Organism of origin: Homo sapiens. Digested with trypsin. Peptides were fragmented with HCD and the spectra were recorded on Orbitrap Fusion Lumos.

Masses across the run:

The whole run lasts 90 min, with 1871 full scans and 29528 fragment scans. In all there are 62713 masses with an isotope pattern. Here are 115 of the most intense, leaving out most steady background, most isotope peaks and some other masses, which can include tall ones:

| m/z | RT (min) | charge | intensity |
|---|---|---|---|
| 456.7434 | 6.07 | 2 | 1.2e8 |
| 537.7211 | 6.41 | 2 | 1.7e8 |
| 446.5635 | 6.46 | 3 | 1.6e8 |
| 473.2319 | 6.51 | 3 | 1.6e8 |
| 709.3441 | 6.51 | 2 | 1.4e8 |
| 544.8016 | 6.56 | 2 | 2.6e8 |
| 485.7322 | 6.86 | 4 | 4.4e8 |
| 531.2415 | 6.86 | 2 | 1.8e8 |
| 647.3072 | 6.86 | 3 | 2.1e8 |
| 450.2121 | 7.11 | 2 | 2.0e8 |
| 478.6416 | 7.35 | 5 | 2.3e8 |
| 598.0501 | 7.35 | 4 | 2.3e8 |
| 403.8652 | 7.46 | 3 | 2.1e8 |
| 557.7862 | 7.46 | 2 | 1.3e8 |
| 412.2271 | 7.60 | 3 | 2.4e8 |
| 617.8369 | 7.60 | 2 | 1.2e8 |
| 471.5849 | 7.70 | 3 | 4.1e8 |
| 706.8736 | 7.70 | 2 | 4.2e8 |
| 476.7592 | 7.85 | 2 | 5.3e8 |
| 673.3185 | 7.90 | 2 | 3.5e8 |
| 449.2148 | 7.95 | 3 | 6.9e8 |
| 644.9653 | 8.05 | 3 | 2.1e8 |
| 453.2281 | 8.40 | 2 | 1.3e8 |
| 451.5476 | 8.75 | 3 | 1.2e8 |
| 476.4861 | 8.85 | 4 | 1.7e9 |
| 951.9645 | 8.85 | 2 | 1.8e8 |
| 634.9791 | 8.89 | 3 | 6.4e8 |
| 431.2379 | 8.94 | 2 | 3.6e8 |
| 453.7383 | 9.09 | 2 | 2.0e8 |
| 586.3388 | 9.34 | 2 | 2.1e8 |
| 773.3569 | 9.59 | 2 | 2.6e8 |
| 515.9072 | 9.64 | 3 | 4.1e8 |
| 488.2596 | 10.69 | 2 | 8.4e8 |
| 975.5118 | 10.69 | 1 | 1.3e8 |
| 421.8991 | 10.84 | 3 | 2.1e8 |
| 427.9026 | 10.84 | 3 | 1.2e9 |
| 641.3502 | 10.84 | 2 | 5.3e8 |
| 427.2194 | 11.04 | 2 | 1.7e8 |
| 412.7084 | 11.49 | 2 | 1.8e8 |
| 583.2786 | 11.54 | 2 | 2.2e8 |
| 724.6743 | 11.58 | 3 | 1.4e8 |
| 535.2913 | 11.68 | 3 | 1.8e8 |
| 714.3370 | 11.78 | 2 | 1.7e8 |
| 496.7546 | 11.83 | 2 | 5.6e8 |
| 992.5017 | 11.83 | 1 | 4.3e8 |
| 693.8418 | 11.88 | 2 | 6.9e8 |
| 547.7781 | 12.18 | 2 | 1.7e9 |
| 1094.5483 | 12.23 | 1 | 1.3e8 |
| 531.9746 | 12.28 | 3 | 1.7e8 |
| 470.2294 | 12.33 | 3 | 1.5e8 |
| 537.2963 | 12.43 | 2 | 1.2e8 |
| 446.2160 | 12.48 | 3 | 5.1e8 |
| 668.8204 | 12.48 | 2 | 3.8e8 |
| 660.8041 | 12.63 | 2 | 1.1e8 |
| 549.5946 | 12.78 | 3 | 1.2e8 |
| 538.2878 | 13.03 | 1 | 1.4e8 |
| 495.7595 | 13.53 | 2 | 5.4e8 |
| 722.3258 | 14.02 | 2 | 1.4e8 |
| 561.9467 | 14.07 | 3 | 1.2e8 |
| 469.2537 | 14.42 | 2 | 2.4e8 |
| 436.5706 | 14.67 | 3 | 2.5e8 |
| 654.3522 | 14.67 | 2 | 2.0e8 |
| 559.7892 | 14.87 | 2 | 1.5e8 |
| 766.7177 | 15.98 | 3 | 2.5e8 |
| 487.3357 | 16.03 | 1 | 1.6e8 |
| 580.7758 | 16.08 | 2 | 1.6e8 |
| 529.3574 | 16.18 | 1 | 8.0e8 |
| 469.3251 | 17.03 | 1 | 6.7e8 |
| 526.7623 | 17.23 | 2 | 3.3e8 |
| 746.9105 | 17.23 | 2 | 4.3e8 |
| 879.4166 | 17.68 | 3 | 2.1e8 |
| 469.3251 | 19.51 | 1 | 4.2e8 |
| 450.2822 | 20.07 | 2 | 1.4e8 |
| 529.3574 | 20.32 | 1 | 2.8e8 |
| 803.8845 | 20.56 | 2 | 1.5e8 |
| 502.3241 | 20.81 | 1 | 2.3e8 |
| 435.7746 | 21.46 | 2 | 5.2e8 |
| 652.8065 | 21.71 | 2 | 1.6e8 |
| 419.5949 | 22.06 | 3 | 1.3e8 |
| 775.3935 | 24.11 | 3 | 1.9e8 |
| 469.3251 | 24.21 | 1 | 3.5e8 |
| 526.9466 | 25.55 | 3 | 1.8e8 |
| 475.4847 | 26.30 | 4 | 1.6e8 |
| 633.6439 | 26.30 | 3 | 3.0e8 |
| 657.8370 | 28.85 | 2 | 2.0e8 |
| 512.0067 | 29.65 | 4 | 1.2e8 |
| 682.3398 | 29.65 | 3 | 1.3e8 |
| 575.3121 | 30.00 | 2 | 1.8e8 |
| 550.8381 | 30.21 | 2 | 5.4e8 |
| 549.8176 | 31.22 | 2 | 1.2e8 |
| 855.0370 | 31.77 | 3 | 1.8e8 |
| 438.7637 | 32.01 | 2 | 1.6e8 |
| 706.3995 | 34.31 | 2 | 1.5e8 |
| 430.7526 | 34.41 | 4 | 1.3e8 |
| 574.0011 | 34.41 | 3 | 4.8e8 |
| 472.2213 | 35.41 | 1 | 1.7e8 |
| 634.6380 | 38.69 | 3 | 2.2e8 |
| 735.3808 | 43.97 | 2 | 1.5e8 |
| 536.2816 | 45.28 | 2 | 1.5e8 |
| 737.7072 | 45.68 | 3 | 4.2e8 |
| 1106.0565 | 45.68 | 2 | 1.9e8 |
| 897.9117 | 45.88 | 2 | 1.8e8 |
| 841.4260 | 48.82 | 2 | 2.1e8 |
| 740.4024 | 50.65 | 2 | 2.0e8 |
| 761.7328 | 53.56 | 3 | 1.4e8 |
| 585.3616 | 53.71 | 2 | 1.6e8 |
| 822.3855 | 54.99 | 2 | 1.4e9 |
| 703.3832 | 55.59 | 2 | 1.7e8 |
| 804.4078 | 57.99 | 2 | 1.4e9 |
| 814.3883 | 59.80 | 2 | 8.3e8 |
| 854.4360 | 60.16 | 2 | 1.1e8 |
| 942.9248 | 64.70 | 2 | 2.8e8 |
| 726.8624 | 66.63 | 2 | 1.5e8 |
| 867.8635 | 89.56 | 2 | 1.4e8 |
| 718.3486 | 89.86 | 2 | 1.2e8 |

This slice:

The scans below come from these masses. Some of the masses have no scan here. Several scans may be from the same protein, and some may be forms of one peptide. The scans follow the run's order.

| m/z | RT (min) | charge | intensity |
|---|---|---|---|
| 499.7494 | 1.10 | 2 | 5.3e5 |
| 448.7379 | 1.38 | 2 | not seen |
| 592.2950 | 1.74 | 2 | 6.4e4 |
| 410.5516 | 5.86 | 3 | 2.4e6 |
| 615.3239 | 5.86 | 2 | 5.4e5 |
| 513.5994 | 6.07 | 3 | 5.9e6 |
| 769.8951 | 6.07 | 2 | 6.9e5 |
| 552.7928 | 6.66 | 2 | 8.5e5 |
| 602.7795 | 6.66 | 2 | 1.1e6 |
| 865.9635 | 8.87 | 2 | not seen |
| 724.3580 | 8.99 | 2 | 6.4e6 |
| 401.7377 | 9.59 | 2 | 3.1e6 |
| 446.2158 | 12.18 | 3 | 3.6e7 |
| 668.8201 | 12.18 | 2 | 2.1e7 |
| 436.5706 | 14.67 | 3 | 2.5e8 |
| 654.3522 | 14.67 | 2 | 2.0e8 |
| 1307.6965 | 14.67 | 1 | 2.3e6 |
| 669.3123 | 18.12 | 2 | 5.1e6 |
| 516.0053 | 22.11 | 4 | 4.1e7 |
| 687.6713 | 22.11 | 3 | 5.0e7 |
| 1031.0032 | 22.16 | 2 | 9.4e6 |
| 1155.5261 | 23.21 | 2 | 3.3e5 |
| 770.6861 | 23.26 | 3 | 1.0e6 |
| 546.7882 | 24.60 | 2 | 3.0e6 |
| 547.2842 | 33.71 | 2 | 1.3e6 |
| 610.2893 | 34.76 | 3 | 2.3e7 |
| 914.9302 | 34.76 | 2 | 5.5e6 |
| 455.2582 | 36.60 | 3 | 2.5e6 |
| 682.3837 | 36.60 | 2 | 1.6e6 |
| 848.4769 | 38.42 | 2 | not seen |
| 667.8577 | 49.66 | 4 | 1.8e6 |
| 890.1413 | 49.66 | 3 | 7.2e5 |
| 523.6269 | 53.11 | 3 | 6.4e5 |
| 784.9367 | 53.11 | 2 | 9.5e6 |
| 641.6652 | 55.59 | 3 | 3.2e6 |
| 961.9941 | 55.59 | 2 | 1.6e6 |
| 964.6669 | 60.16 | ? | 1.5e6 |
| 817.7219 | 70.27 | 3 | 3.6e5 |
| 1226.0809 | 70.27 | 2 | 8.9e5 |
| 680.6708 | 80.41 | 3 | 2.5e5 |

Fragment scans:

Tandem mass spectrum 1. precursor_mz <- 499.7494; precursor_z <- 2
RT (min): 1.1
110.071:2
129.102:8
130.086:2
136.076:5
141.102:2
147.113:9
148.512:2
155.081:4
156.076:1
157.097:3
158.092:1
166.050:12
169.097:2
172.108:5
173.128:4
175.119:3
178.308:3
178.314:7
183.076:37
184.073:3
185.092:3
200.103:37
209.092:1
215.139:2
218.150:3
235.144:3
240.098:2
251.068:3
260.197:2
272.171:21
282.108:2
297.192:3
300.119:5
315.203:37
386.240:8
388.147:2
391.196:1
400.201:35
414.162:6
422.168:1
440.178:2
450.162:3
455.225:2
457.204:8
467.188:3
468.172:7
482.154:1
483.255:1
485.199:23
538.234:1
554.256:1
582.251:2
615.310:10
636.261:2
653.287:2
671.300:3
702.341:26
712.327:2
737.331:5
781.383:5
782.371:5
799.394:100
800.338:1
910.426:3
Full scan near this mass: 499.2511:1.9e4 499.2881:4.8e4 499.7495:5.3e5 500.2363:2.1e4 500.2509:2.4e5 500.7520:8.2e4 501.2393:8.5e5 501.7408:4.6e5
Ion assignments: y1 at 147.113; y2 at 218.150; y3 at 315.203; y4 at 386.240; y6 at 615.310; y7 at 702.341; y8 at 799.394; y8^2 at 400.201; b2 at 200.103; y1-H2O at 129.102; y1-NH3 at 130.086; y3-H2O at 297.192; y5-NH3 at 483.255; y8-H2O at 781.383; y8-NH3 at 782.371; y8-H2O^2 at 391.196; y9-NH3 at 910.426; y9-H2O^2 at 455.225; b2-NH3 at 183.076; a2 at 172.108; int(AP-CO) at 141.102; int(PS-CO) at 157.097; int(AP) at 169.097; int(PS) at 185.092; int(PSD-H2O) at 282.108; int(PSD) at 300.119; int(SDNA) at 388.147; int(PSDN) at 414.162; int(PSDNA) at 485.199; int(PSDNAP) at 582.251
Top hit: AQPSDNAPAK, almost certain, 99%
Protein: Myc box-dependent-interacting protein 1 (BIN1, O00499)

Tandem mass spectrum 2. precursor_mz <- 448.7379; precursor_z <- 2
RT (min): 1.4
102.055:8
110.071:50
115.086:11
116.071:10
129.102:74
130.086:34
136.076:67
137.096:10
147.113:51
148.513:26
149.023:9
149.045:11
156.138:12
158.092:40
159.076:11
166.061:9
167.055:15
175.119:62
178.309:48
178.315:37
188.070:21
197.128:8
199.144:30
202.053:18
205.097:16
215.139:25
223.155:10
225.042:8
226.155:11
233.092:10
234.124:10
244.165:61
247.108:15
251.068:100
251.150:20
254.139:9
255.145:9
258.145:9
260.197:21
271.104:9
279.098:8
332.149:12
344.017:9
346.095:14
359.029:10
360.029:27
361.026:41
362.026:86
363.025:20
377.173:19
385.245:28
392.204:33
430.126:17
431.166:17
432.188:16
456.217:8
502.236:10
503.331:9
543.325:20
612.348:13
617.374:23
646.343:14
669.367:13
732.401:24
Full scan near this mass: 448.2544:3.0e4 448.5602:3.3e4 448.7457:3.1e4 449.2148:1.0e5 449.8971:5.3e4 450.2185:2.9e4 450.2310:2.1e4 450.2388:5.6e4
Ion assignments: none made
Top hit: no peptide assigned

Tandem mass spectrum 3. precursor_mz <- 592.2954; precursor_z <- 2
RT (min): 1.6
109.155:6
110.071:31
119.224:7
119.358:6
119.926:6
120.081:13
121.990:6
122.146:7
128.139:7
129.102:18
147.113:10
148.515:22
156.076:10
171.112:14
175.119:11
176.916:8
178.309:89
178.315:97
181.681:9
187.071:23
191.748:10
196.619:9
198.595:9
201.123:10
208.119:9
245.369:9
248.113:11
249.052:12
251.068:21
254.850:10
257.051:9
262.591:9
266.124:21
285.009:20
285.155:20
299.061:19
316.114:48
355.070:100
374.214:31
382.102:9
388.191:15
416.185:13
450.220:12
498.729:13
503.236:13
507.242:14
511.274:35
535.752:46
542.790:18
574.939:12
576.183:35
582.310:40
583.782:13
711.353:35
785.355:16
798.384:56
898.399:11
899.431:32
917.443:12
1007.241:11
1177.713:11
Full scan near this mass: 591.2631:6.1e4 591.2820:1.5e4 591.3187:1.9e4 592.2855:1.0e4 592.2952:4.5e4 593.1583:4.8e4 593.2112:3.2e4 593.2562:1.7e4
Ion assignments: y1 at 175.119; y4 at 374.214; y5 at 511.274; y6 at 582.310; y7 at 711.353; y8 at 798.384; y9 at 899.431; y9^2 at 450.220; y10^2 at 507.242; y11^2 at 535.752; b2 at 171.112; b3 at 285.155; y10-NH3^2 at 498.729; p-NH3^2 at 583.782; int(AHG) at 266.124; imm(H) at 110.071
Top hit: LGNTSEAHGAAR, almost certain, 99%
Protein: WAS/WASL-interacting protein family member 3 (WIPF3, A6NGB9)

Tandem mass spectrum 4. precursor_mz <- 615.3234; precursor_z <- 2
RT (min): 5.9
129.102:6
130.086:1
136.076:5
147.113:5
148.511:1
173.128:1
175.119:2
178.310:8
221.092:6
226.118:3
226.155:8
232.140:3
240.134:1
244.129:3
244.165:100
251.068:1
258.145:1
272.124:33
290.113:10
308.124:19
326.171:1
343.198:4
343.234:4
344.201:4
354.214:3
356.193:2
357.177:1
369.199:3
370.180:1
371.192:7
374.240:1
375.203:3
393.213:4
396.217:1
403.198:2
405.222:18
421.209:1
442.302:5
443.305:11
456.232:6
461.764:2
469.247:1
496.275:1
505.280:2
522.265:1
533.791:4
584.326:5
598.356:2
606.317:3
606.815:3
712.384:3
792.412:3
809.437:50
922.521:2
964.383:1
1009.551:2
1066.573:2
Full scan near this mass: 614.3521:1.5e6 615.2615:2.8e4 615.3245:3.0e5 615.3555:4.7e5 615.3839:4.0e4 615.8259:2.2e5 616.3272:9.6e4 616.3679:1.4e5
Ion assignments: y1 at 175.119; y2 at 232.140; y3 at 369.199; y4 at 456.232; y5 at 584.326; y6 at 712.384; y7 at 809.437; y7^2 at 405.222; y8 at 922.521; y8^2 at 461.764; y9 at 1009.551; y9^2 at 505.280; y10 at 1066.573; y10^2 at 533.791; b2 at 221.092; b3 at 308.124; b4 at 421.209; y7-NH3 at 792.412; y7-H2O^2 at 396.217; y9-H2O^2 at 496.275; b3-H2O at 290.113; b4-H2O at 403.198; a4 at 393.213; p-H2O^2 at 606.317; p-NH3^2 at 606.815; int(PQ) at 226.118; int(GSL-H2O) at 240.134; int(GSL) at 258.145; int(PQK) at 354.214; imm(Y) at 136.076
Top hit: YGSLPQKSHGR, almost certain, 99%
Protein: Myelin basic protein (MBP, P02686)

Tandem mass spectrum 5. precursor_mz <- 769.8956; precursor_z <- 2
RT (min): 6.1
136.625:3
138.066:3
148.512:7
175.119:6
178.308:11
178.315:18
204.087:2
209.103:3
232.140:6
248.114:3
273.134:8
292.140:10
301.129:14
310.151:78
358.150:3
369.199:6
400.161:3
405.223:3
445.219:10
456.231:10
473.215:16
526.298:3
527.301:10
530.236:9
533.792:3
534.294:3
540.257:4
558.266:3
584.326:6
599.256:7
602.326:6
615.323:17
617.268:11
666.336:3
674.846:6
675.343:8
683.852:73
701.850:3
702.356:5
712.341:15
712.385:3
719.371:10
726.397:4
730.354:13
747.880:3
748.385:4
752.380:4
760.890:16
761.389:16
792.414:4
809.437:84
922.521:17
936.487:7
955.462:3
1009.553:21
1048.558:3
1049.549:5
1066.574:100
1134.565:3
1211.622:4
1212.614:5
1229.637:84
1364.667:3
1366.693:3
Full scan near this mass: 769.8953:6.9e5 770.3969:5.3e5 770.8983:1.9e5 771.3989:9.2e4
Compared with scan 4, the neutral mass is about 309.14 Da heavier. The peaks in common include scan 4's y5, y6, y7, y7^2, y8, y9, y10 and y10^2. Shifted by that mass: scan 4's b2 to 530.236 (b5 here), b3 to 617.268 (b6 here), b4 to 730.354 (b7 here).
Ion assignments: y1 at 175.119; y2 at 232.140; y3 at 369.199; y4 at 456.231; y5 at 584.326; y6 at 712.385; y7 at 809.437; y7^2 at 405.223; y8 at 922.521; y9 at 1009.553; y10 at 1066.574; y10^2 at 533.792; y11 at 1229.637; y11^2 at 615.323; y12 at 1366.693; y12^2 at 683.852; y13^2 at 719.371; b3 at 310.151; b4 at 473.215; b5 at 530.236; b6 at 617.268; b7 at 730.354; b9 at 955.462; b13 at 1364.667; y7-NH3 at 792.414; y10-H2O at 1048.558; y10-NH3 at 1049.549; y11-H2O at 1211.622; y11-NH3 at 1212.614; y12-H2O^2 at 674.846; y12-NH3^2 at 675.343; b3-H2O at 292.140; b6-H2O at 599.256; b7-H2O at 712.341; a4 at 445.219; a7 at 702.356; p-H2O^2 at 760.890; int(AH) at 209.103; int(HY-CO) at 273.134; int(HY) at 301.129; int(HYG) at 358.150; y10^2 isotope at 534.294; p-H2O^2 isotope at 761.389
Top hit: TAHYGSLPQKSHGR, almost certain, 99%
Protein: Myelin basic protein (MBP, P02686)

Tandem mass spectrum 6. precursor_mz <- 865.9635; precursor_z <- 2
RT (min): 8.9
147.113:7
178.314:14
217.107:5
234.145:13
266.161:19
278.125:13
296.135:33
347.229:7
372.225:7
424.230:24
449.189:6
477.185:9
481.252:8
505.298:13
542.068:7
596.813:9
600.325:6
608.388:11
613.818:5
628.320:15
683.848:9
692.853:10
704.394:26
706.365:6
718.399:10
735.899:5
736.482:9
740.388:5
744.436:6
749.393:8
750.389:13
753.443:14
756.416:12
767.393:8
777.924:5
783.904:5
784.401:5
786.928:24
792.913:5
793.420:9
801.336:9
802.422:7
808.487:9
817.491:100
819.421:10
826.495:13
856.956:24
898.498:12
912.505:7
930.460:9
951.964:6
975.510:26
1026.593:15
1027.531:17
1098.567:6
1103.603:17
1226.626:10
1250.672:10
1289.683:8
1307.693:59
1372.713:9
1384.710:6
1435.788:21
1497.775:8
Ion assignments: y1 at 147.113; y2 at 234.145; y3 at 347.229; y5 at 505.298; y7 at 704.394; y8 at 819.421; y10 at 975.510; y11 at 1103.603; y12 at 1250.672; y13 at 1307.693; y14 at 1435.788; y14^2 at 718.399; y15^2 at 786.928; b3 at 296.135; b4 at 424.230; b5 at 481.252; b6 at 628.320; b7 at 756.416; b9 at 912.505; b10 at 1027.531; b11 at 1098.567; b12 at 1226.626; b12^2 at 613.818; b14^2 at 692.853; b15 at 1497.775; b15^2 at 749.393; b16^2 at 792.913; y13-H2O at 1289.683; y15-H2O^2 at 777.924; b3-H2O at 278.125; b14-H2O^2 at 683.848; b15-H2O^2 at 740.388; b16-H2O^2 at 783.904; b16-NH3^2 at 784.401; a6 at 600.325; p-H2O^2 at 856.956; int(HK) at 266.161; b16^2 isotope at 793.420
Top hit: SAHKGFKGVDAQGTLSK, almost certain, 99%
Protein: Myelin basic protein (MBP, P02686)

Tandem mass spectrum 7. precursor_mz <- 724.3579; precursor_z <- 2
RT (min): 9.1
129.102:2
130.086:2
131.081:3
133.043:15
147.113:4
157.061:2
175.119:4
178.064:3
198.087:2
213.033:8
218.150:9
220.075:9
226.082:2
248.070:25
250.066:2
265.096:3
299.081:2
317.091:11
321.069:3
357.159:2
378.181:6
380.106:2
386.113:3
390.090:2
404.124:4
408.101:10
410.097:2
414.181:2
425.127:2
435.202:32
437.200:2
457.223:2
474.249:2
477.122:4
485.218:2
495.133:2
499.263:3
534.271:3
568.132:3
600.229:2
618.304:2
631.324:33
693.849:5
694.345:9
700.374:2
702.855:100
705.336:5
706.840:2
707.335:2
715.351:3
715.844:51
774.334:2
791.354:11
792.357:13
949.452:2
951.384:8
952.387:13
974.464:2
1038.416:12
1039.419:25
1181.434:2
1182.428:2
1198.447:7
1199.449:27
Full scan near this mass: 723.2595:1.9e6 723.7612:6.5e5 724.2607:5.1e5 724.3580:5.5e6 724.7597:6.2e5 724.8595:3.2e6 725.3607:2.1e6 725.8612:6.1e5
Ion assignments: y1 at 175.119; y4 at 474.249; y6 at 618.304; y7 at 705.336; y9 at 949.452; b5 at 499.263; b10 at 974.464; y4-NH3 at 457.223; p-H2O^2 at 715.351; p-NH3^2 at 715.844
Top hit: LGGRDSR(cit)SGSPMAR, less likely, 35%; something unlisted, more likely than not, 65%
Protein: Myelin basic protein (MBP, P02686), if the peptide is right

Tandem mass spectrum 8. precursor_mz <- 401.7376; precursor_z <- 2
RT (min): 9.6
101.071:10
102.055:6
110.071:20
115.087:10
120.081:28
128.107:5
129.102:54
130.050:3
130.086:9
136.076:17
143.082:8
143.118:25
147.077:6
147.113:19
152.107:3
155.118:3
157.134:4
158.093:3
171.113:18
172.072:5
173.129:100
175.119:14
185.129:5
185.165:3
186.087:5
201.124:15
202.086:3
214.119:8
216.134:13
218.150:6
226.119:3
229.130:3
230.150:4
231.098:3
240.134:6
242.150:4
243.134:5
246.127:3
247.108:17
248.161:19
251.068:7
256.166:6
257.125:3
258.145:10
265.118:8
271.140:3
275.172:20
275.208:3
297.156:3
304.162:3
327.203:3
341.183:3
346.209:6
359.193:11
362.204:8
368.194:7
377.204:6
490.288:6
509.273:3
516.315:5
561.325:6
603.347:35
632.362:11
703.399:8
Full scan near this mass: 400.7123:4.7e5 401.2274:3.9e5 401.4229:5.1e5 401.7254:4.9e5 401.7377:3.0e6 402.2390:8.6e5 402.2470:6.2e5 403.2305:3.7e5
Ion assignments: y1 at 147.113; y2 at 248.161; y3 at 377.204; y4 at 490.288; y5 at 561.325; y6 at 632.362; y7 at 703.399; b2 at 171.113; b3 at 242.150; y1-H2O at 129.102; y1-NH3 at 130.086; y2-H2O at 230.150; y3-H2O at 359.193; a2 at 143.118; int(AAA) at 214.119; int(AAL) at 256.166; int(AAAL) at 327.203; imm(E) at 102.055
Top hit: VAAALETK, almost certain, 99%
Protein: APC membrane recruitment protein 2 (AMER2, Q8N7J2)
Likely also present: TVSLGAGAK, charge 2, m/z 402.24; its peaks: b2 at 201.124; y2 at 218.150; y3 at 275.172; y4 at 346.209; y6 at 516.315; y7 at 603.347

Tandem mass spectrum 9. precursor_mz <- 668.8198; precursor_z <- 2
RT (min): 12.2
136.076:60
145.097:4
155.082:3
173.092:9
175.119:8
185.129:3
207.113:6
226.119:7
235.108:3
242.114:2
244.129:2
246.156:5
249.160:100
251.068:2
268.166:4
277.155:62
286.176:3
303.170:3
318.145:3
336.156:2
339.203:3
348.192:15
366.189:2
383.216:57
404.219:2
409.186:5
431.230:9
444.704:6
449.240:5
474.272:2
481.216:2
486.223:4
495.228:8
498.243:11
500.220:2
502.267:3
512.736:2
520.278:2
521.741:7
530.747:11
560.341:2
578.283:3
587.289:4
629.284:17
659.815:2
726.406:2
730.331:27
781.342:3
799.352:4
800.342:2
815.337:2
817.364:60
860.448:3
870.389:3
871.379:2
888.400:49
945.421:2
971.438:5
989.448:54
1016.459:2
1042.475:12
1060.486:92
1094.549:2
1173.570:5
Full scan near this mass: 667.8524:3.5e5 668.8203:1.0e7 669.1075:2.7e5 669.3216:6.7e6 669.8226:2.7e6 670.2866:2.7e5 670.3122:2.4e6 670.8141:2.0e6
Ion assignments: y1 at 175.119; y2 at 246.156; y3 at 383.216; y4 at 498.243; y5 at 629.284; y6 at 730.331; y7 at 817.364; y7^2 at 409.186; y8 at 888.400; y8^2 at 444.704; y9 at 989.448; y9^2 at 495.228; y10 at 1060.486; y10^2 at 530.747; y11 at 1173.570; y11^2 at 587.289; b2 at 277.155; b3 at 348.192; b4 at 449.240; b5 at 520.278; y3-NH3 at 366.189; y4-NH3 at 481.216; y7-H2O at 799.352; y7-NH3 at 800.342; y8-H2O at 870.389; y8-NH3 at 871.379; y9-H2O at 971.438; y9-H2O^2 at 486.223; y10-H2O at 1042.475; y10-H2O^2 at 521.741; y11-H2O^2 at 578.283; b4-H2O at 431.230; b5-H2O at 502.267; a2 at 249.160; p-H2O^2 at 659.815; int(AT-CO) at 145.097; int(AT-H2O) at 155.082; int(AT) at 173.092; int(LA) at 185.129; int(ATA-H2O) at 226.119; int(ATA) at 244.129; int(LAT-H2O) at 268.166; int(LAT) at 286.176; imm(Y) at 136.076
Top hit: YLATASTMDHAR, almost certain, 99%
Protein: Myelin basic protein (MBP, P02686)

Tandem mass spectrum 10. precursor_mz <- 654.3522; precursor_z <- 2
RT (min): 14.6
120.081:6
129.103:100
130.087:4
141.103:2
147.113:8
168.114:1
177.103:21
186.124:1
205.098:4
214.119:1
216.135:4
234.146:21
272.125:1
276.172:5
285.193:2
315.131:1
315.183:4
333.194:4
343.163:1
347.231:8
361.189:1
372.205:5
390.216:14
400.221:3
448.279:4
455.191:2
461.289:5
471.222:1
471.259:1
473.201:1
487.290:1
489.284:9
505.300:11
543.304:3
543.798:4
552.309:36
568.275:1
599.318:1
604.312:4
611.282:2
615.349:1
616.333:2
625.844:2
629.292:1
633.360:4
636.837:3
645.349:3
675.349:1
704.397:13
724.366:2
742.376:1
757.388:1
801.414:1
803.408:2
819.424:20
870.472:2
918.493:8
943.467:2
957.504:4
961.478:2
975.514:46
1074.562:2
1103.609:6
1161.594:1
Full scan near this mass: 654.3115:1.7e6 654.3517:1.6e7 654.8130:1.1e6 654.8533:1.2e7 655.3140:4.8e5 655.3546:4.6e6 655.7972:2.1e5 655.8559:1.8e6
Compared with scan 6, the neutral mass is about 423.22 Da lighter. Shared peaks include that scan's y1, y2, y3, y5, y7, y8, y10 and y11. Shifted by that mass: scan 6's b6 to 205.098 (b2 here), b7 to 333.194 (b3 here), b9 to 489.284 (b5 here), b10 to 604.312 (b6 here), b11 to 675.349 (b7 here).
Ion assignments: y1 at 147.113; y2 at 234.146; y3 at 347.231; y4 at 448.279; y5 at 505.300; y6 at 633.360; y7 at 704.397; y8 at 819.424; y9 at 918.493; y10 at 975.514; y11 at 1103.609; y11^2 at 552.309; y12^2 at 625.844; b2 at 205.098; b3 at 333.194; b4 at 390.216; b5 at 489.284; b6 at 604.312; b7 at 675.349; b8 at 803.408; b10 at 961.478; b11 at 1074.562; b12 at 1161.594; y1-H2O at 129.103; y1-NH3 at 130.087; y2-H2O at 216.135; y5-H2O at 487.290; y6-H2O at 615.349; y6-NH3 at 616.333; y8-H2O at 801.414; y10-H2O at 957.504; y11-H2O^2 at 543.304; y11-NH3^2 at 543.798; b3-H2O at 315.183; b4-H2O at 372.205; b10-H2O at 943.467; a2 at 177.103; a5 at 461.289; p-H2O^2 at 645.349; int(KG) at 186.124; int(GVD) at 272.125; int(FK) at 276.172; int(KGV) at 285.193; int(DAQ) at 315.131; int(GVDA) at 343.163; int(KGVD) at 400.221; imm(F) at 120.081
Top hit: GFKGVDAQGTLSK, almost certain, 99%
Protein: Myelin basic protein (MBP, P02686)

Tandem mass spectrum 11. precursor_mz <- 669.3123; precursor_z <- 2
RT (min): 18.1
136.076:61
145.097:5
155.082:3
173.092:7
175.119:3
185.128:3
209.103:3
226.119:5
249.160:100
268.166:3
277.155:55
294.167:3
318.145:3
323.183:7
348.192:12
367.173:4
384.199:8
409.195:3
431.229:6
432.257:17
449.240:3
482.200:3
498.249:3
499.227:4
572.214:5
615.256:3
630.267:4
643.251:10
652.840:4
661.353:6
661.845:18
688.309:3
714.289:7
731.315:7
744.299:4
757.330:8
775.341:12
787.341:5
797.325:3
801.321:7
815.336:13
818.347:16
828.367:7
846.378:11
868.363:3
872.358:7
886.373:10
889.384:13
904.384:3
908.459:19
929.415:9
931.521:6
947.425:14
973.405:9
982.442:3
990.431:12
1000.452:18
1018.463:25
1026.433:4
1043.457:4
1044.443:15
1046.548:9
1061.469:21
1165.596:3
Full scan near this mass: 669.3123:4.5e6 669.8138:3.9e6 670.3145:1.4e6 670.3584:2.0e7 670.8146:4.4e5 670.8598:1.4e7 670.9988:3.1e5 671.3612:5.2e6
Against scan 9, this peptide measures about 0.99 Da heavier. The peaks in common include that scan's b2, b3 and b4. Shifted by that mass: that scan's y3 to 384.199, y4 to 499.227, y5 to 630.267, y6 to 731.315, y7 to 818.347.
Ion assignments: y3 at 384.199; y4 at 499.227; y5 at 630.267; y6 at 731.315; y7 at 818.347; y8 at 889.384; y9 at 990.431; y10 at 1061.469; b2 at 277.155; b3 at 348.192; b4 at 449.240; y3-NH3 at 367.173; y4-NH3 at 482.200; y6-NH3 at 714.289; y7-NH3 at 801.321; y8-NH3 at 872.358; y9-NH3 at 973.405; y10-H2O at 1043.457; y10-NH3 at 1044.443; b4-H2O at 431.229; a2 at 249.160; int(AT-CO) at 145.097; int(AT-H2O) at 155.082; int(AT) at 173.092; int(LA) at 185.128; int(HA) at 209.103; imm(Y) at 136.076
Top hit: YLATASTMDHAR(cit), more likely than not, 75%; something unlisted, less likely, 25%
Protein: Myelin basic protein (MBP, P02686), if the peptide is right

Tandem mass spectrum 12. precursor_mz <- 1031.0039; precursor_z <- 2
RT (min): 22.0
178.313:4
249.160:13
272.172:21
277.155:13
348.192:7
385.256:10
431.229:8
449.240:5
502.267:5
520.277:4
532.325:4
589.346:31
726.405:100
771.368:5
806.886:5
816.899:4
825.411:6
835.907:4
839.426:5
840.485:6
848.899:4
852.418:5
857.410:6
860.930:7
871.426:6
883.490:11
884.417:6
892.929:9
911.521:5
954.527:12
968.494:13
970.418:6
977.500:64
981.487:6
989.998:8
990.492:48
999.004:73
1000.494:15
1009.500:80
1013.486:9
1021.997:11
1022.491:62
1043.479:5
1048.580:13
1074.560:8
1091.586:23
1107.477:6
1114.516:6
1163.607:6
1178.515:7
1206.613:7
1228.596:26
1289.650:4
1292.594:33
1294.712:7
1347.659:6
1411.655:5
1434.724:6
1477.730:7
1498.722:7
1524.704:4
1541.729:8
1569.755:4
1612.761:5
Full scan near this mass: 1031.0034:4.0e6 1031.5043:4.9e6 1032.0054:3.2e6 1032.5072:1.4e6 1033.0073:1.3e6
Against scan 9, this peptide measures about 724.37 Da heavier. The peaks in common include scan 9's b2, b3, b4 and b5. Moved by the same mass, divided by the ion's charge: scan 9's y7 to 1541.729 (y13 here), y7^2 to 771.368 (y13^2 here), y8 to 1612.761 (y14 here), y8^2 to 806.886 (y14^2 here), y9^2 to 857.410 (y15^2 here).
Ion assignments: y2 at 272.172; y3 at 385.256; y4 at 532.325; y5 at 589.346; y6 at 726.405; y7 at 883.490; y8 at 954.527; y9 at 1091.586; y10 at 1206.613; y13 at 1541.729; y13^2 at 771.368; y14 at 1612.761; y14^2 at 806.886; y15^2 at 857.410; y16^2 at 892.929; b2 at 277.155; b3 at 348.192; b4 at 449.240; b5 at 520.277; b9 at 970.418; b10 at 1107.477; b11 at 1178.515; y9-NH3 at 1074.560; y11-CH4SO at 1289.650; y13-CH4SO at 1477.730; y13-NH3 at 1524.704; y15-CH4SO^2 at 825.411; y15-NH3^2 at 848.899; y16-CH4SO^2 at 860.930; y16-NH3^2 at 884.417; b4-H2O at 431.229; b5-H2O at 502.267; b10-CH4SO at 1043.479; b11-CH4SO at 1114.516; a2 at 249.160; p-CH4SO^2 at 999.004; p-H2O^2 at 1021.997; p-NH3^2 at 1022.491
Top hit: YLATASTM(ox)DHAR(cit)HGFLPR, highly likely, 90%
Protein: Myelin basic protein (MBP, P02686)

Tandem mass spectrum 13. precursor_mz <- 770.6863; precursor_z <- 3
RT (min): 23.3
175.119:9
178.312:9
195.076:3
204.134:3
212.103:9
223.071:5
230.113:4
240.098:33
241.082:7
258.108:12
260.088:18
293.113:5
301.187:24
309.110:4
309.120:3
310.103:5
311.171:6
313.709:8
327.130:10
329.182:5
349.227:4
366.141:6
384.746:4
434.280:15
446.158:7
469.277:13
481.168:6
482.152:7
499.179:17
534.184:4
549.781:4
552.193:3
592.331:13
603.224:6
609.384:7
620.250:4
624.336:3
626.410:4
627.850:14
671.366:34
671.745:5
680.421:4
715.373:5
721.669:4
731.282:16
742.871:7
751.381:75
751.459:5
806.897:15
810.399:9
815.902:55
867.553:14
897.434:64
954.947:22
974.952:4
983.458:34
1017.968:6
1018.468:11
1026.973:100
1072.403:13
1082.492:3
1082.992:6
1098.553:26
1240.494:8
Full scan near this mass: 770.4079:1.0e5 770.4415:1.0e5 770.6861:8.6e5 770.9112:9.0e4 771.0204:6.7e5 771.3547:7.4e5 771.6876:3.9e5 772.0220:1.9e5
Ion assignments: y1 at 175.119; y5 at 626.410; y5^2 at 313.709; y6^2 at 349.227; y7^2 at 384.746; y8 at 867.553; y8^2 at 434.280; y11^2 at 592.331; y12^2 at 627.850; y13^2 at 671.366; y14^2 at 751.381; y15^2 at 815.902; y16^2 at 897.434; y17^2 at 954.947; y18^2 at 983.458; y19^2 at 1026.973; b2 at 258.108; y5-NH3 at 609.384; y6-NH3 at 680.421; y7-NH3 at 751.459; y14-NH3^2 at 742.871; y15-H2O^2 at 806.897; y18-NH3^2 at 974.952; y19-H2O^2 at 1017.968; y19-NH3^2 at 1018.468; y20-NH3^2 at 1082.492; b2-H2O at 240.098; b2-NH3 at 241.082; b3-H2O at 327.130; b5-H2O at 499.179; a2 at 230.113; int(SGD) at 260.088; int(YE) at 293.113; y20-NH3^2 isotope at 1082.992
Top hit: EQSGDYEC(cam)SASNDVAAPVVRR, almost certain, 99%
Protein: Neurotrimin (NTM, Q9P121)

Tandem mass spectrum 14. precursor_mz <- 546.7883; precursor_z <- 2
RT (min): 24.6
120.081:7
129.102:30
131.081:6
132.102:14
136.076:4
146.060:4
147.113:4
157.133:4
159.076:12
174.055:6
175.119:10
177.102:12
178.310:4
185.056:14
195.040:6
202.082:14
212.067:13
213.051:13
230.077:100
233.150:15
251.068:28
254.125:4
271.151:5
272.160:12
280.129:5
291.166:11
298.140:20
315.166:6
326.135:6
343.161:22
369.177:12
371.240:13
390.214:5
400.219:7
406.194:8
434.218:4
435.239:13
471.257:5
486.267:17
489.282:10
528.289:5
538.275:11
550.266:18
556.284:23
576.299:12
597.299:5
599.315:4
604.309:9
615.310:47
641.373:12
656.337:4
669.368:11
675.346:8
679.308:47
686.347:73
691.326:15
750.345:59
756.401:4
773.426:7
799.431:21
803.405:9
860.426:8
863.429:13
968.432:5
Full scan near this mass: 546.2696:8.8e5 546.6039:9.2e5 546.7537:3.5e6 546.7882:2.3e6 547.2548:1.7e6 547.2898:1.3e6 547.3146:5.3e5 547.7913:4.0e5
Relative to scan 10, the neutral mass is about 215.13 Da lighter. Recurring here: that scan's b4, b5, b6, b7 and b8. Shifted by that mass: scan 10's y3 to 132.102 (y1 here), y4 to 233.150 (y2 here).
Ion assignments: y1 at 132.102; y2 at 233.150; b4 at 390.214; b5 at 489.282; b6 at 604.309; b7 at 675.346; b8 at 803.405; b9 at 860.426; y3-H2O at 272.160; y4-H2O at 400.219; y5-H2O at 471.257; a2 at 177.102; p-NH3^2 at 538.275; int(GVDA) at 343.161; imm(F) at 120.081
Top hit: GFKGVDAQGTL, highly likely, 95%
Protein: Myelin basic protein (MBP, P02686)

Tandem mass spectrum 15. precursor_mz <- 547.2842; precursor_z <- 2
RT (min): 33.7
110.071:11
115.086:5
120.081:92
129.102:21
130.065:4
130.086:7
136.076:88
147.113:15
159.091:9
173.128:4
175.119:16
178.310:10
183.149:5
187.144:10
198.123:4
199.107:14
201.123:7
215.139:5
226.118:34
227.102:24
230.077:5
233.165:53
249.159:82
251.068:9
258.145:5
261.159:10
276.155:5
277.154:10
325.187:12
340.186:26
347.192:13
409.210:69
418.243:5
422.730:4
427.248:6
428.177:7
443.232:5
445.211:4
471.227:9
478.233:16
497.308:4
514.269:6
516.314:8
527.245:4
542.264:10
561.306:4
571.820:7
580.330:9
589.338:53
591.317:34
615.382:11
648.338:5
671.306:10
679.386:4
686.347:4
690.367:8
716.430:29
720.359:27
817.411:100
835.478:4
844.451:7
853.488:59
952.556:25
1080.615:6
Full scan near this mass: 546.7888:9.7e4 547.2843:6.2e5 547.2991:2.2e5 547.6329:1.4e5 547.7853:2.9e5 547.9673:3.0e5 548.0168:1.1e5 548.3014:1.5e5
Ion assignments: y1 at 147.113; y2 at 276.155; y3 at 347.192; y4 at 478.233; y5 at 591.317; y6 at 720.359; y7 at 817.411; y7^2 at 409.210; b2 at 277.154; y1-H2O at 129.102; y1-NH3 at 130.086; y2-H2O at 258.145; a2 at 249.159; int(LPE) at 340.186; int(ELMA) at 445.211; int(PELM) at 471.227; int(PELMA) at 542.264; int(PELMAE) at 671.306; imm(Y) at 136.076
Top hit: YLPELMAEK, almost certain, 99%
Protein: KH domain-containing, RNA-binding, signal transduction-associated protein 1 (KHDRBS1, Q07666) (or a close relative)
Likely also present: FLSDPQVHTVLVER, charge 3, m/z 547.30; its peaks: y1 at 175.119; b2 at 261.159; y4 at 516.314; y5 at 615.382; y6 at 716.430; y7 at 853.488; y8 at 952.556; y9 at 1080.615

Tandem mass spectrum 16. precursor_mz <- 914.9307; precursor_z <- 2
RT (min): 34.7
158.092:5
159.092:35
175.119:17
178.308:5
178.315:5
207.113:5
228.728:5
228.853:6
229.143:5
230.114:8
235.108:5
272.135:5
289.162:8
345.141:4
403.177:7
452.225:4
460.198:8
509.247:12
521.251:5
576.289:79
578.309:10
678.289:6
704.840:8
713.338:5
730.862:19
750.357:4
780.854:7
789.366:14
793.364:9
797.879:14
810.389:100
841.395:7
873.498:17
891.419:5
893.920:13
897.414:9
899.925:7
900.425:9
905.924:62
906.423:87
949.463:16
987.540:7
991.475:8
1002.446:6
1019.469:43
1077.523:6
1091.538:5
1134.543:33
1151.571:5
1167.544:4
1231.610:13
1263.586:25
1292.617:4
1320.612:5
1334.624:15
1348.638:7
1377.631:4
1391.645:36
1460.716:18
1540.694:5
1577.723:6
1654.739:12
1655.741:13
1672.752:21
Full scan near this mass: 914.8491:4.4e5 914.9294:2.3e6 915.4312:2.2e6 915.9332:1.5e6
Ion assignments: y1 at 175.119; y3 at 289.162; y4 at 452.225; y5 at 509.247; y7 at 713.338; y8 at 810.389; y11 at 1151.571; y11^2 at 576.289; y14^2 at 704.840; y15^2 at 797.879; y16^2 at 841.395; b2 at 235.108; b6 at 678.289; b9 at 1019.469; b12 at 1320.612; b13 at 1377.631; b14 at 1540.694; b16 at 1654.739; y1-NH3 at 158.092; y3-NH3 at 272.135; y8-NH3 at 793.364; y9-NH3 at 949.463; y10-NH3 at 1077.523; y11-NH3 at 1134.543; y12-NH3 at 1263.586; y13-NH3 at 1334.624; y14-NH3 at 1391.645; y15-NH3 at 1577.723; y15-NH3^2 at 789.366; b3-H2O at 403.177; b4-H2O at 460.198; b9-NH3 at 1002.446; a2 at 207.113; a9 at 991.475; a12 at 1292.617; p-H2O^2 at 905.924; p-NH3^2 at 906.423; imm(W) at 159.092; b16 isotope at 1655.741
Top hit: FSWGAEGQRPGFGYGGR, almost certain, 99%
Protein: Myelin basic protein (MBP, P02686)

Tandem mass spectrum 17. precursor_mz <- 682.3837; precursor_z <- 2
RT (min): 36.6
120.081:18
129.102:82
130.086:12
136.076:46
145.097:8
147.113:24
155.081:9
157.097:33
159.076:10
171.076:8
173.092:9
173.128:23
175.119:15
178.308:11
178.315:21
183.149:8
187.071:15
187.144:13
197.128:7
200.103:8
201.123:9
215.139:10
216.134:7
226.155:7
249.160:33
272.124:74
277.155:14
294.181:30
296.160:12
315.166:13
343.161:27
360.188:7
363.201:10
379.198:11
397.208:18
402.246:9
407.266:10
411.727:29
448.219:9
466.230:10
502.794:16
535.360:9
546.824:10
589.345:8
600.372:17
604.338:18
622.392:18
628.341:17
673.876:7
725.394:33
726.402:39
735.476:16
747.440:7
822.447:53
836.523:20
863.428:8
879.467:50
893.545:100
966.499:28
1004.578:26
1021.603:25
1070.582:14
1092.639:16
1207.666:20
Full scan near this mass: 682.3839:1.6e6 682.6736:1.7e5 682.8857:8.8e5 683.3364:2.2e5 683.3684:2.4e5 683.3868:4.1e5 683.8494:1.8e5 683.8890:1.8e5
Ion assignments: y1 at 147.113; y2 at 294.181; y3 at 407.266; y4 at 535.360; y5 at 622.392; y6 at 735.476; y7 at 836.523; y8 at 893.545; y9 at 1021.603; y10 at 1092.639; y10^2 at 546.824; y11 at 1207.666; y11^2 at 604.338; b2 at 157.097; b3 at 272.124; b4 at 343.161; b11 at 1070.582; y1-NH3 at 130.086; y2-NH3 at 277.155; y9-NH3 at 1004.578; y9-NH3^2 at 502.794; a2 at 129.102; a4 at 315.166; p-NH3^2 at 673.876; int(GT) at 159.076; int(LS-CO) at 173.128; int(DA) at 187.071; int(TL-CO) at 187.144; int(TL-H2O) at 197.128; int(AQ) at 200.103; int(LS) at 201.123; int(TL) at 215.139; int(SK) at 216.134; imm(F) at 120.081
Top hit: GVDAQGTLSKIFK, almost certain, 99%
Protein: Myelin basic protein (MBP, P02686)

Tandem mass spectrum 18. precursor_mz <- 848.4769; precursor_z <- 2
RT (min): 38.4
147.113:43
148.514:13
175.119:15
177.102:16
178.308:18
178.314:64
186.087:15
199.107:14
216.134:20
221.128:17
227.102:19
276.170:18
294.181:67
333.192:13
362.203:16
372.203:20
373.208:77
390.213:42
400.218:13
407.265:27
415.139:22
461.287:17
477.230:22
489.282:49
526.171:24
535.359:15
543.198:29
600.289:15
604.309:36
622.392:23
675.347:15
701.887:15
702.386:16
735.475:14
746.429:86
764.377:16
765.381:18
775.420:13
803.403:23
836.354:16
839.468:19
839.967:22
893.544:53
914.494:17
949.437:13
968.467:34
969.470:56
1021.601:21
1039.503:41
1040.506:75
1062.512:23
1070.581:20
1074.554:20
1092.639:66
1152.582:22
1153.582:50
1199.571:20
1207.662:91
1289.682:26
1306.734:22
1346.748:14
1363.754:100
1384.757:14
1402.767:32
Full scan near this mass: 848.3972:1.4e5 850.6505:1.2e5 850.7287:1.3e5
Against scan 17, the neutral mass is about 332.19 Da heavier. Recurring here: that scan's y3, y4, y5, y6, y8, y9, y10 and y11. Shifted by that mass: that scan's b2 to 489.282 (b5 here), b3 to 604.309 (b6 here), b4 to 675.347 (b7 here), b11 to 1402.767 (b14 here).
Ion assignments: y1 at 147.113; y2 at 294.181; y3 at 407.265; y4 at 535.359; y5 at 622.392; y6 at 735.475; y8 at 893.544; y9 at 1021.601; y10 at 1092.639; y11 at 1207.662; y12 at 1306.734; y13 at 1363.754; y14^2 at 746.429; b3 at 333.192; b4 at 390.213; b5 at 489.282; b6 at 604.309; b7 at 675.347; b8 at 803.403; b11 at 1074.554; b13 at 1289.682; b14 at 1402.767; b14^2 at 701.887; b15^2 at 775.420; y2-H2O at 276.170; b4-H2O at 372.203; b14-H2O at 1384.757; a2 at 177.102; a5 at 461.287; p-H2O^2 at 839.468; p-NH3^2 at 839.967; int(QG) at 186.087; int(SK) at 216.134; int(KGVD) at 400.218; b14^2 isotope at 702.386
Top hit: GFKGVDAQGTLSKIFK, almost certain, 99%
Protein: Myelin basic protein (MBP, P02686)

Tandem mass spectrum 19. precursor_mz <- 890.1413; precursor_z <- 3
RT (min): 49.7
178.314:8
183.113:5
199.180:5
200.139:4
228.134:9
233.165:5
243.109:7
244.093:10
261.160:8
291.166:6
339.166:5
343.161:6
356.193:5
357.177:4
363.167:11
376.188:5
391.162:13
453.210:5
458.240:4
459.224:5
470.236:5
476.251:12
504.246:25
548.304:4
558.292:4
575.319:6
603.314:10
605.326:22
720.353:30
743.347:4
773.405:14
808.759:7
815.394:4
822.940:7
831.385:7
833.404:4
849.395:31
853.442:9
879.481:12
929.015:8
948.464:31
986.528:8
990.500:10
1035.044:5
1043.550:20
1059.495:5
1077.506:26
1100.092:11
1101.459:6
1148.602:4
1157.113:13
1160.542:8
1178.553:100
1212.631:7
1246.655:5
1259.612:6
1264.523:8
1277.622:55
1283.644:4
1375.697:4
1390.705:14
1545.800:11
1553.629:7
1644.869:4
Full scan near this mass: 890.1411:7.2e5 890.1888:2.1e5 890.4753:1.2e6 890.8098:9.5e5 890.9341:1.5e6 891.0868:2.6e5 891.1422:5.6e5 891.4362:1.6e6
Ion assignments: y8 at 853.442; y9 at 990.500; y11 at 1246.655; y12 at 1375.697; y14 at 1545.800; y14^2 at 773.405; y15 at 1644.869; y15^2 at 822.940; y16^2 at 879.481; y17^2 at 929.015; y18^2 at 986.528; y19^2 at 1043.550; y20^2 at 1100.092; y21^2 at 1157.113; b2 at 228.134; b3 at 356.193; b4 at 470.236; y19-NH3^2 at 1035.044; y21-NH3^2 at 1148.602; y22-NH3^2 at 1212.631; b3-NH3 at 339.166; b4-NH3 at 453.210; a2 at 200.139; int(LND) at 343.161; int(NTF) at 363.167
Top hit: LNQNLNDVLVGLEKQHGSNTFTVK, almost certain, 99%
Protein: Myc box-dependent-interacting protein 1 (BIN1, O00499)

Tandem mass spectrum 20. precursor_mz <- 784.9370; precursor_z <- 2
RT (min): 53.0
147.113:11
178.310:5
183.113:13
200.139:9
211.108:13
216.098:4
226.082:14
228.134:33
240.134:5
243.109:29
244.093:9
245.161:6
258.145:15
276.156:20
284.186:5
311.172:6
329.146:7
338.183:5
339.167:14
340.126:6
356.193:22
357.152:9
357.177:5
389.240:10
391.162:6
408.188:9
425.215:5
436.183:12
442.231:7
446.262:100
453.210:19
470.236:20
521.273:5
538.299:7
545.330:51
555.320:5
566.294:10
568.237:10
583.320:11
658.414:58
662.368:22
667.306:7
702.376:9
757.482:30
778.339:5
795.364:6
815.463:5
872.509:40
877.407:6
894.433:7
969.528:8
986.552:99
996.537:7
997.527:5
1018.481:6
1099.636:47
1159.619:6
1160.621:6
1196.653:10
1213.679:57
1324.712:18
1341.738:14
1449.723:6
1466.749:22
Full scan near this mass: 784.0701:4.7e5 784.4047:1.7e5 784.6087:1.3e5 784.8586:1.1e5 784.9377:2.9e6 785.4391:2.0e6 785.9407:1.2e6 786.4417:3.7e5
Compared with scan 19, this peptide measures about 1099.54 Da lighter. Recurring here: scan 19's b2, b3 and b4. Moved by the same mass: that scan's y11 to 147.113 (y1 here), y12 to 276.156 (y2 here), y14 to 446.262 (y4 here), y15 to 545.330 (y5 here).
Ion assignments: y1 at 147.113; y2 at 276.156; y3 at 389.240; y4 at 446.262; y5 at 545.330; y6 at 658.414; y7 at 757.482; y8 at 872.509; y9 at 986.552; y10 at 1099.636; y11 at 1213.679; y12 at 1341.738; b2 at 228.134; b3 at 356.193; b4 at 470.236; b5 at 583.320; y2-H2O at 258.145; y9-NH3 at 969.528; y11-NH3 at 1196.653; y12-NH3 at 1324.712; y12-H2O^2 at 662.368; b2-NH3 at 211.108; b3-H2O at 338.183; b3-NH3 at 339.167; b4-NH3 at 453.210; b5-NH3 at 566.294; b7-NH3 at 795.364; b8-NH3 at 894.433; a2 at 200.139; int(NQ) at 243.109; int(NDV) at 329.146; int(NQN) at 357.152; int(LNDV) at 442.231
Top hit: LNQNLNDVLVGLEK, almost certain, 99%
Protein: Myc box-dependent-interacting protein 1 (BIN1, O00499)

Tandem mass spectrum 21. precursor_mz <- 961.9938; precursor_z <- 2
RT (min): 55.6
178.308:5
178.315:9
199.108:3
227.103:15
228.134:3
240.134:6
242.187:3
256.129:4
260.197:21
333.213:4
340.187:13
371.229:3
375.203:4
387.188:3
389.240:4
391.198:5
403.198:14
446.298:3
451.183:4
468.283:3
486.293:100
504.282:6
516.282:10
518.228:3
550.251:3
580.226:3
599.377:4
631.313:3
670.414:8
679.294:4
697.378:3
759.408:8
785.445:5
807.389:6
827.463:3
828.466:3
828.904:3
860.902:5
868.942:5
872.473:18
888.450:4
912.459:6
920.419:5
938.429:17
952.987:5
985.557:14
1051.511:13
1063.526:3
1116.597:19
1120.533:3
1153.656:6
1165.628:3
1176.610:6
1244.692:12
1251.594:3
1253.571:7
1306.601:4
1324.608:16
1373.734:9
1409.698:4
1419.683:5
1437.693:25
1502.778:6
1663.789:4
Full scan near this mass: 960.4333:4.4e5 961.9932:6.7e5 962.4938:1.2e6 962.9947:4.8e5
Ion assignments: y2 at 260.197; y3 at 389.240; y4 at 486.293; y5 at 599.377; y6 at 670.414; y7 at 785.445; y8 at 872.473; y9 at 985.557; y10 at 1116.597; y11 at 1244.692; y12 at 1373.734; y13 at 1502.778; y15^2 at 868.942; y16^2 at 912.459; b5 at 550.251; b6 at 679.294; b7 at 807.389; b8 at 938.429; b9 at 1051.511; b11 at 1253.571; b12 at 1324.608; b13 at 1437.693; b15 at 1663.789; y2-H2O at 242.187; y3-H2O at 371.229; y4-H2O at 468.283; b3-H2O at 256.129; b4-H2O at 403.198; b8-H2O at 920.419; b10-H2O at 1120.533; b12-H2O at 1306.601; b13-H2O at 1419.683; a13 at 1409.698; p-H2O^2 at 952.987; int(PE-CO) at 199.108; int(PE) at 227.103; int(IPE) at 340.187; int(EEK) at 387.188; int(SSFE) at 451.183; int(EEKM) at 518.228
Top hit: VSSFEEKMISDAIPELK, almost certain, 99%
Protein: Malate dehydrogenase, mitochondrial (MDH2, P40926)

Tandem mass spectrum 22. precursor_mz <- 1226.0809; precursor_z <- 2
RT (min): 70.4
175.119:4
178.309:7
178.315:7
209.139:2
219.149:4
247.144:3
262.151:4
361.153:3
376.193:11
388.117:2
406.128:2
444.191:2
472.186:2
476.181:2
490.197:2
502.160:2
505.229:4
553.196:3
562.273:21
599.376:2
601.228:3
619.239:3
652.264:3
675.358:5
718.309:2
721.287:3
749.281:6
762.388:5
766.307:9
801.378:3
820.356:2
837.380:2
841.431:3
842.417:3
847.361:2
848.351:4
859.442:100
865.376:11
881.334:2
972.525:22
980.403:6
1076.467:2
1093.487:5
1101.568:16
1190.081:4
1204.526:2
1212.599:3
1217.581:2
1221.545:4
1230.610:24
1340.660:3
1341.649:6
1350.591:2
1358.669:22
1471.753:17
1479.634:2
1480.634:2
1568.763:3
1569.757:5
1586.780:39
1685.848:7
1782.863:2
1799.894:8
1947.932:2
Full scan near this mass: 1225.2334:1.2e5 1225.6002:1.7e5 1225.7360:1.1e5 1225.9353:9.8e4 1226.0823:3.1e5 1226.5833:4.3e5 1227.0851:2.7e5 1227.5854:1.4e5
Ion assignments: y1 at 175.119; y2 at 262.151; y4 at 562.273; y5 at 675.358; y6 at 762.388; y7 at 859.442; y8 at 972.525; y9 at 1101.568; y10 at 1230.610; y11 at 1358.669; y12 at 1471.753; y13 at 1586.780; y14 at 1685.848; y15 at 1799.894; b2 at 247.144; b4 at 505.229; b5 at 652.264; b6 at 766.307; b7 at 865.376; b8 at 980.403; b9 at 1093.487; b10 at 1221.545; b11 at 1350.591; b12 at 1479.634; y7-H2O at 841.431; y7-NH3 at 842.417; y10-H2O at 1212.599; y11-H2O at 1340.660; y11-NH3 at 1341.649; y13-H2O at 1568.763; y13-NH3 at 1569.757; y15-NH3 at 1782.863; b6-NH3 at 749.281; b7-CH4SO at 801.378; b7-H2O at 847.361; b7-NH3 at 848.351; b9-NH3 at 1076.467; b10-NH3 at 1204.526; a2 at 219.149; a7 at 837.380; int(M(ox)NV) at 361.153; int(EEM(ox)-H2O) at 388.117; int(EEM(ox)) at 406.128; int(M(ox)NVD) at 476.181; int(EM(ox)NV) at 490.197; int(FEEM(ox)) at 553.196; b12 isotope at 1480.634
Top hit: VFEEM(ox)NVDLQEELPSLWNSR, almost certain, 99%
Protein: Myc box-dependent-interacting protein 1 (BIN1, O00499)

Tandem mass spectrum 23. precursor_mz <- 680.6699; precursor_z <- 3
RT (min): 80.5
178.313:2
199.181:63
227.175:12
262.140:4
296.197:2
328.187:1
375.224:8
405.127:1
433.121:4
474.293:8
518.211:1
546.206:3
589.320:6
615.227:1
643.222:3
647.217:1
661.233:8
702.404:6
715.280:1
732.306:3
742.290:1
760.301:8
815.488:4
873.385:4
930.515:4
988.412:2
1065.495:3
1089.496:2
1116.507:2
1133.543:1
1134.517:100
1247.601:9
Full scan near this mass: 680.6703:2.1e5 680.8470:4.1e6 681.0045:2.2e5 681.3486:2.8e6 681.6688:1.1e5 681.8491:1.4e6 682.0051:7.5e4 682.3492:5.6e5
Ion assignments: y10 at 1133.543; y10-NH3 at 1116.507
Top hit: IEFEQFLPMMQAISNNK, about even, 60%; something unlisted, about even, 40%
Protein: Myosin light chain 1/3, skeletal muscle isoform (MYL1, P05976), if the peptide is right

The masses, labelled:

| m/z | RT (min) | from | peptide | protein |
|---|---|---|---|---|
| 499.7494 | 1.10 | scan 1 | AQPSDNAPAK | BIN1 |
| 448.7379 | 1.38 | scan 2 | no label | - |
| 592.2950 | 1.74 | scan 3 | LGNTSEAHGAAR | WIPF3 |
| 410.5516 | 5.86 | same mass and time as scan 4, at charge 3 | YGSLPQKSHGR | MBP |
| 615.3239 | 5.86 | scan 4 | YGSLPQKSHGR | MBP |
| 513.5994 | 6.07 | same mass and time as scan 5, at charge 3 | TAHYGSLPQKSHGR | MBP |
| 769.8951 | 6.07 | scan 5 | TAHYGSLPQKSHGR | MBP |
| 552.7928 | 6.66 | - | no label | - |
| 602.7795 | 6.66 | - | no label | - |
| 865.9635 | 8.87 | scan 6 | SAHKGFKGVDAQGTLSK | MBP |
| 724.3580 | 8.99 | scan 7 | LGGRDSR(cit)SGSPMAR (only a guess) | MBP, if the peptide is right |
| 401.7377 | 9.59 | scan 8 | VAAALETK | AMER2 |
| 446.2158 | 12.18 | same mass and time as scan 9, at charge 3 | YLATASTMDHAR | MBP |
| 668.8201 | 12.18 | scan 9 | YLATASTMDHAR | MBP |
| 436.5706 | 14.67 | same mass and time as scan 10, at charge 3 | GFKGVDAQGTLSK | MBP |
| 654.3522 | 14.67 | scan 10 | GFKGVDAQGTLSK | MBP |
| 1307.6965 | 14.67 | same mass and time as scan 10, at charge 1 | GFKGVDAQGTLSK | MBP |
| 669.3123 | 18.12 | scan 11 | YLATASTMDHAR(cit) (uncertain) | MBP, if the peptide is right |
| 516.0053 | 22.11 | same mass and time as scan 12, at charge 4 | YLATASTM(ox)DHAR(cit)HGFLPR | MBP |
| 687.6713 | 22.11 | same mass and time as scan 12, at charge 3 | YLATASTM(ox)DHAR(cit)HGFLPR | MBP |
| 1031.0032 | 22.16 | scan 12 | YLATASTM(ox)DHAR(cit)HGFLPR | MBP |
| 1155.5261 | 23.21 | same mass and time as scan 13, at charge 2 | EQSGDYEC(cam)SASNDVAAPVVRR | NTM |
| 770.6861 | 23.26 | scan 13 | EQSGDYEC(cam)SASNDVAAPVVRR | NTM |
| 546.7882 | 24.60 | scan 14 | GFKGVDAQGTL | MBP |
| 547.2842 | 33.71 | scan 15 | YLPELMAEK | KHDRBS1 (or a close relative) |
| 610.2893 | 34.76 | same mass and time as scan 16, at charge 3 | FSWGAEGQRPGFGYGGR | MBP |
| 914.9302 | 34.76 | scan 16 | FSWGAEGQRPGFGYGGR | MBP |
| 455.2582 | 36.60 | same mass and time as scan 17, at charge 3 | GVDAQGTLSKIFK | MBP |
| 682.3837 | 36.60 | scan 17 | GVDAQGTLSKIFK | MBP |
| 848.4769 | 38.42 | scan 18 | GFKGVDAQGTLSKIFK | MBP |
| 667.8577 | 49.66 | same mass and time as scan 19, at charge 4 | LNQNLNDVLVGLEKQHGSNTFTVK | BIN1 |
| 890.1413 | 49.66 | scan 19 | LNQNLNDVLVGLEKQHGSNTFTVK | BIN1 |
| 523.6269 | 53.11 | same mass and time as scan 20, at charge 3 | LNQNLNDVLVGLEK | BIN1 |
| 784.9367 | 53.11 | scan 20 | LNQNLNDVLVGLEK | BIN1 |
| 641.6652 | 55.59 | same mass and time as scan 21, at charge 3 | VSSFEEKMISDAIPELK | MDH2 |
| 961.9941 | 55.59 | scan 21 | VSSFEEKMISDAIPELK | MDH2 |
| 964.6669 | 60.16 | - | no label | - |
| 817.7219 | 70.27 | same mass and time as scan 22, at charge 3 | VFEEM(ox)NVDLQEELPSLWNSR | BIN1 |
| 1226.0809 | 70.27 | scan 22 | VFEEM(ox)NVDLQEELPSLWNSR | BIN1 |
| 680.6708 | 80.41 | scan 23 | IEFEQFLPMMQAISNNK (uncertain) | MYL1, if the peptide is right |

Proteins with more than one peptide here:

- Scans 1, 19, 20 and 22: 4 peptides of Myc box-dependent-interacting protein 1 (BIN1, O00499). These scans cover residues 215-234 and 259-292 of its 593 residues.
- Scans 4, 5, 6, 9, 10, 12, 14, 16, 17 and 18: 10 peptides of Myelin basic protein (MBP, P02686). These scans cover residues 148-165, 200-213, 248-264 and 270-289 of its 304 residues. Scans 7 and 11 may belong here too.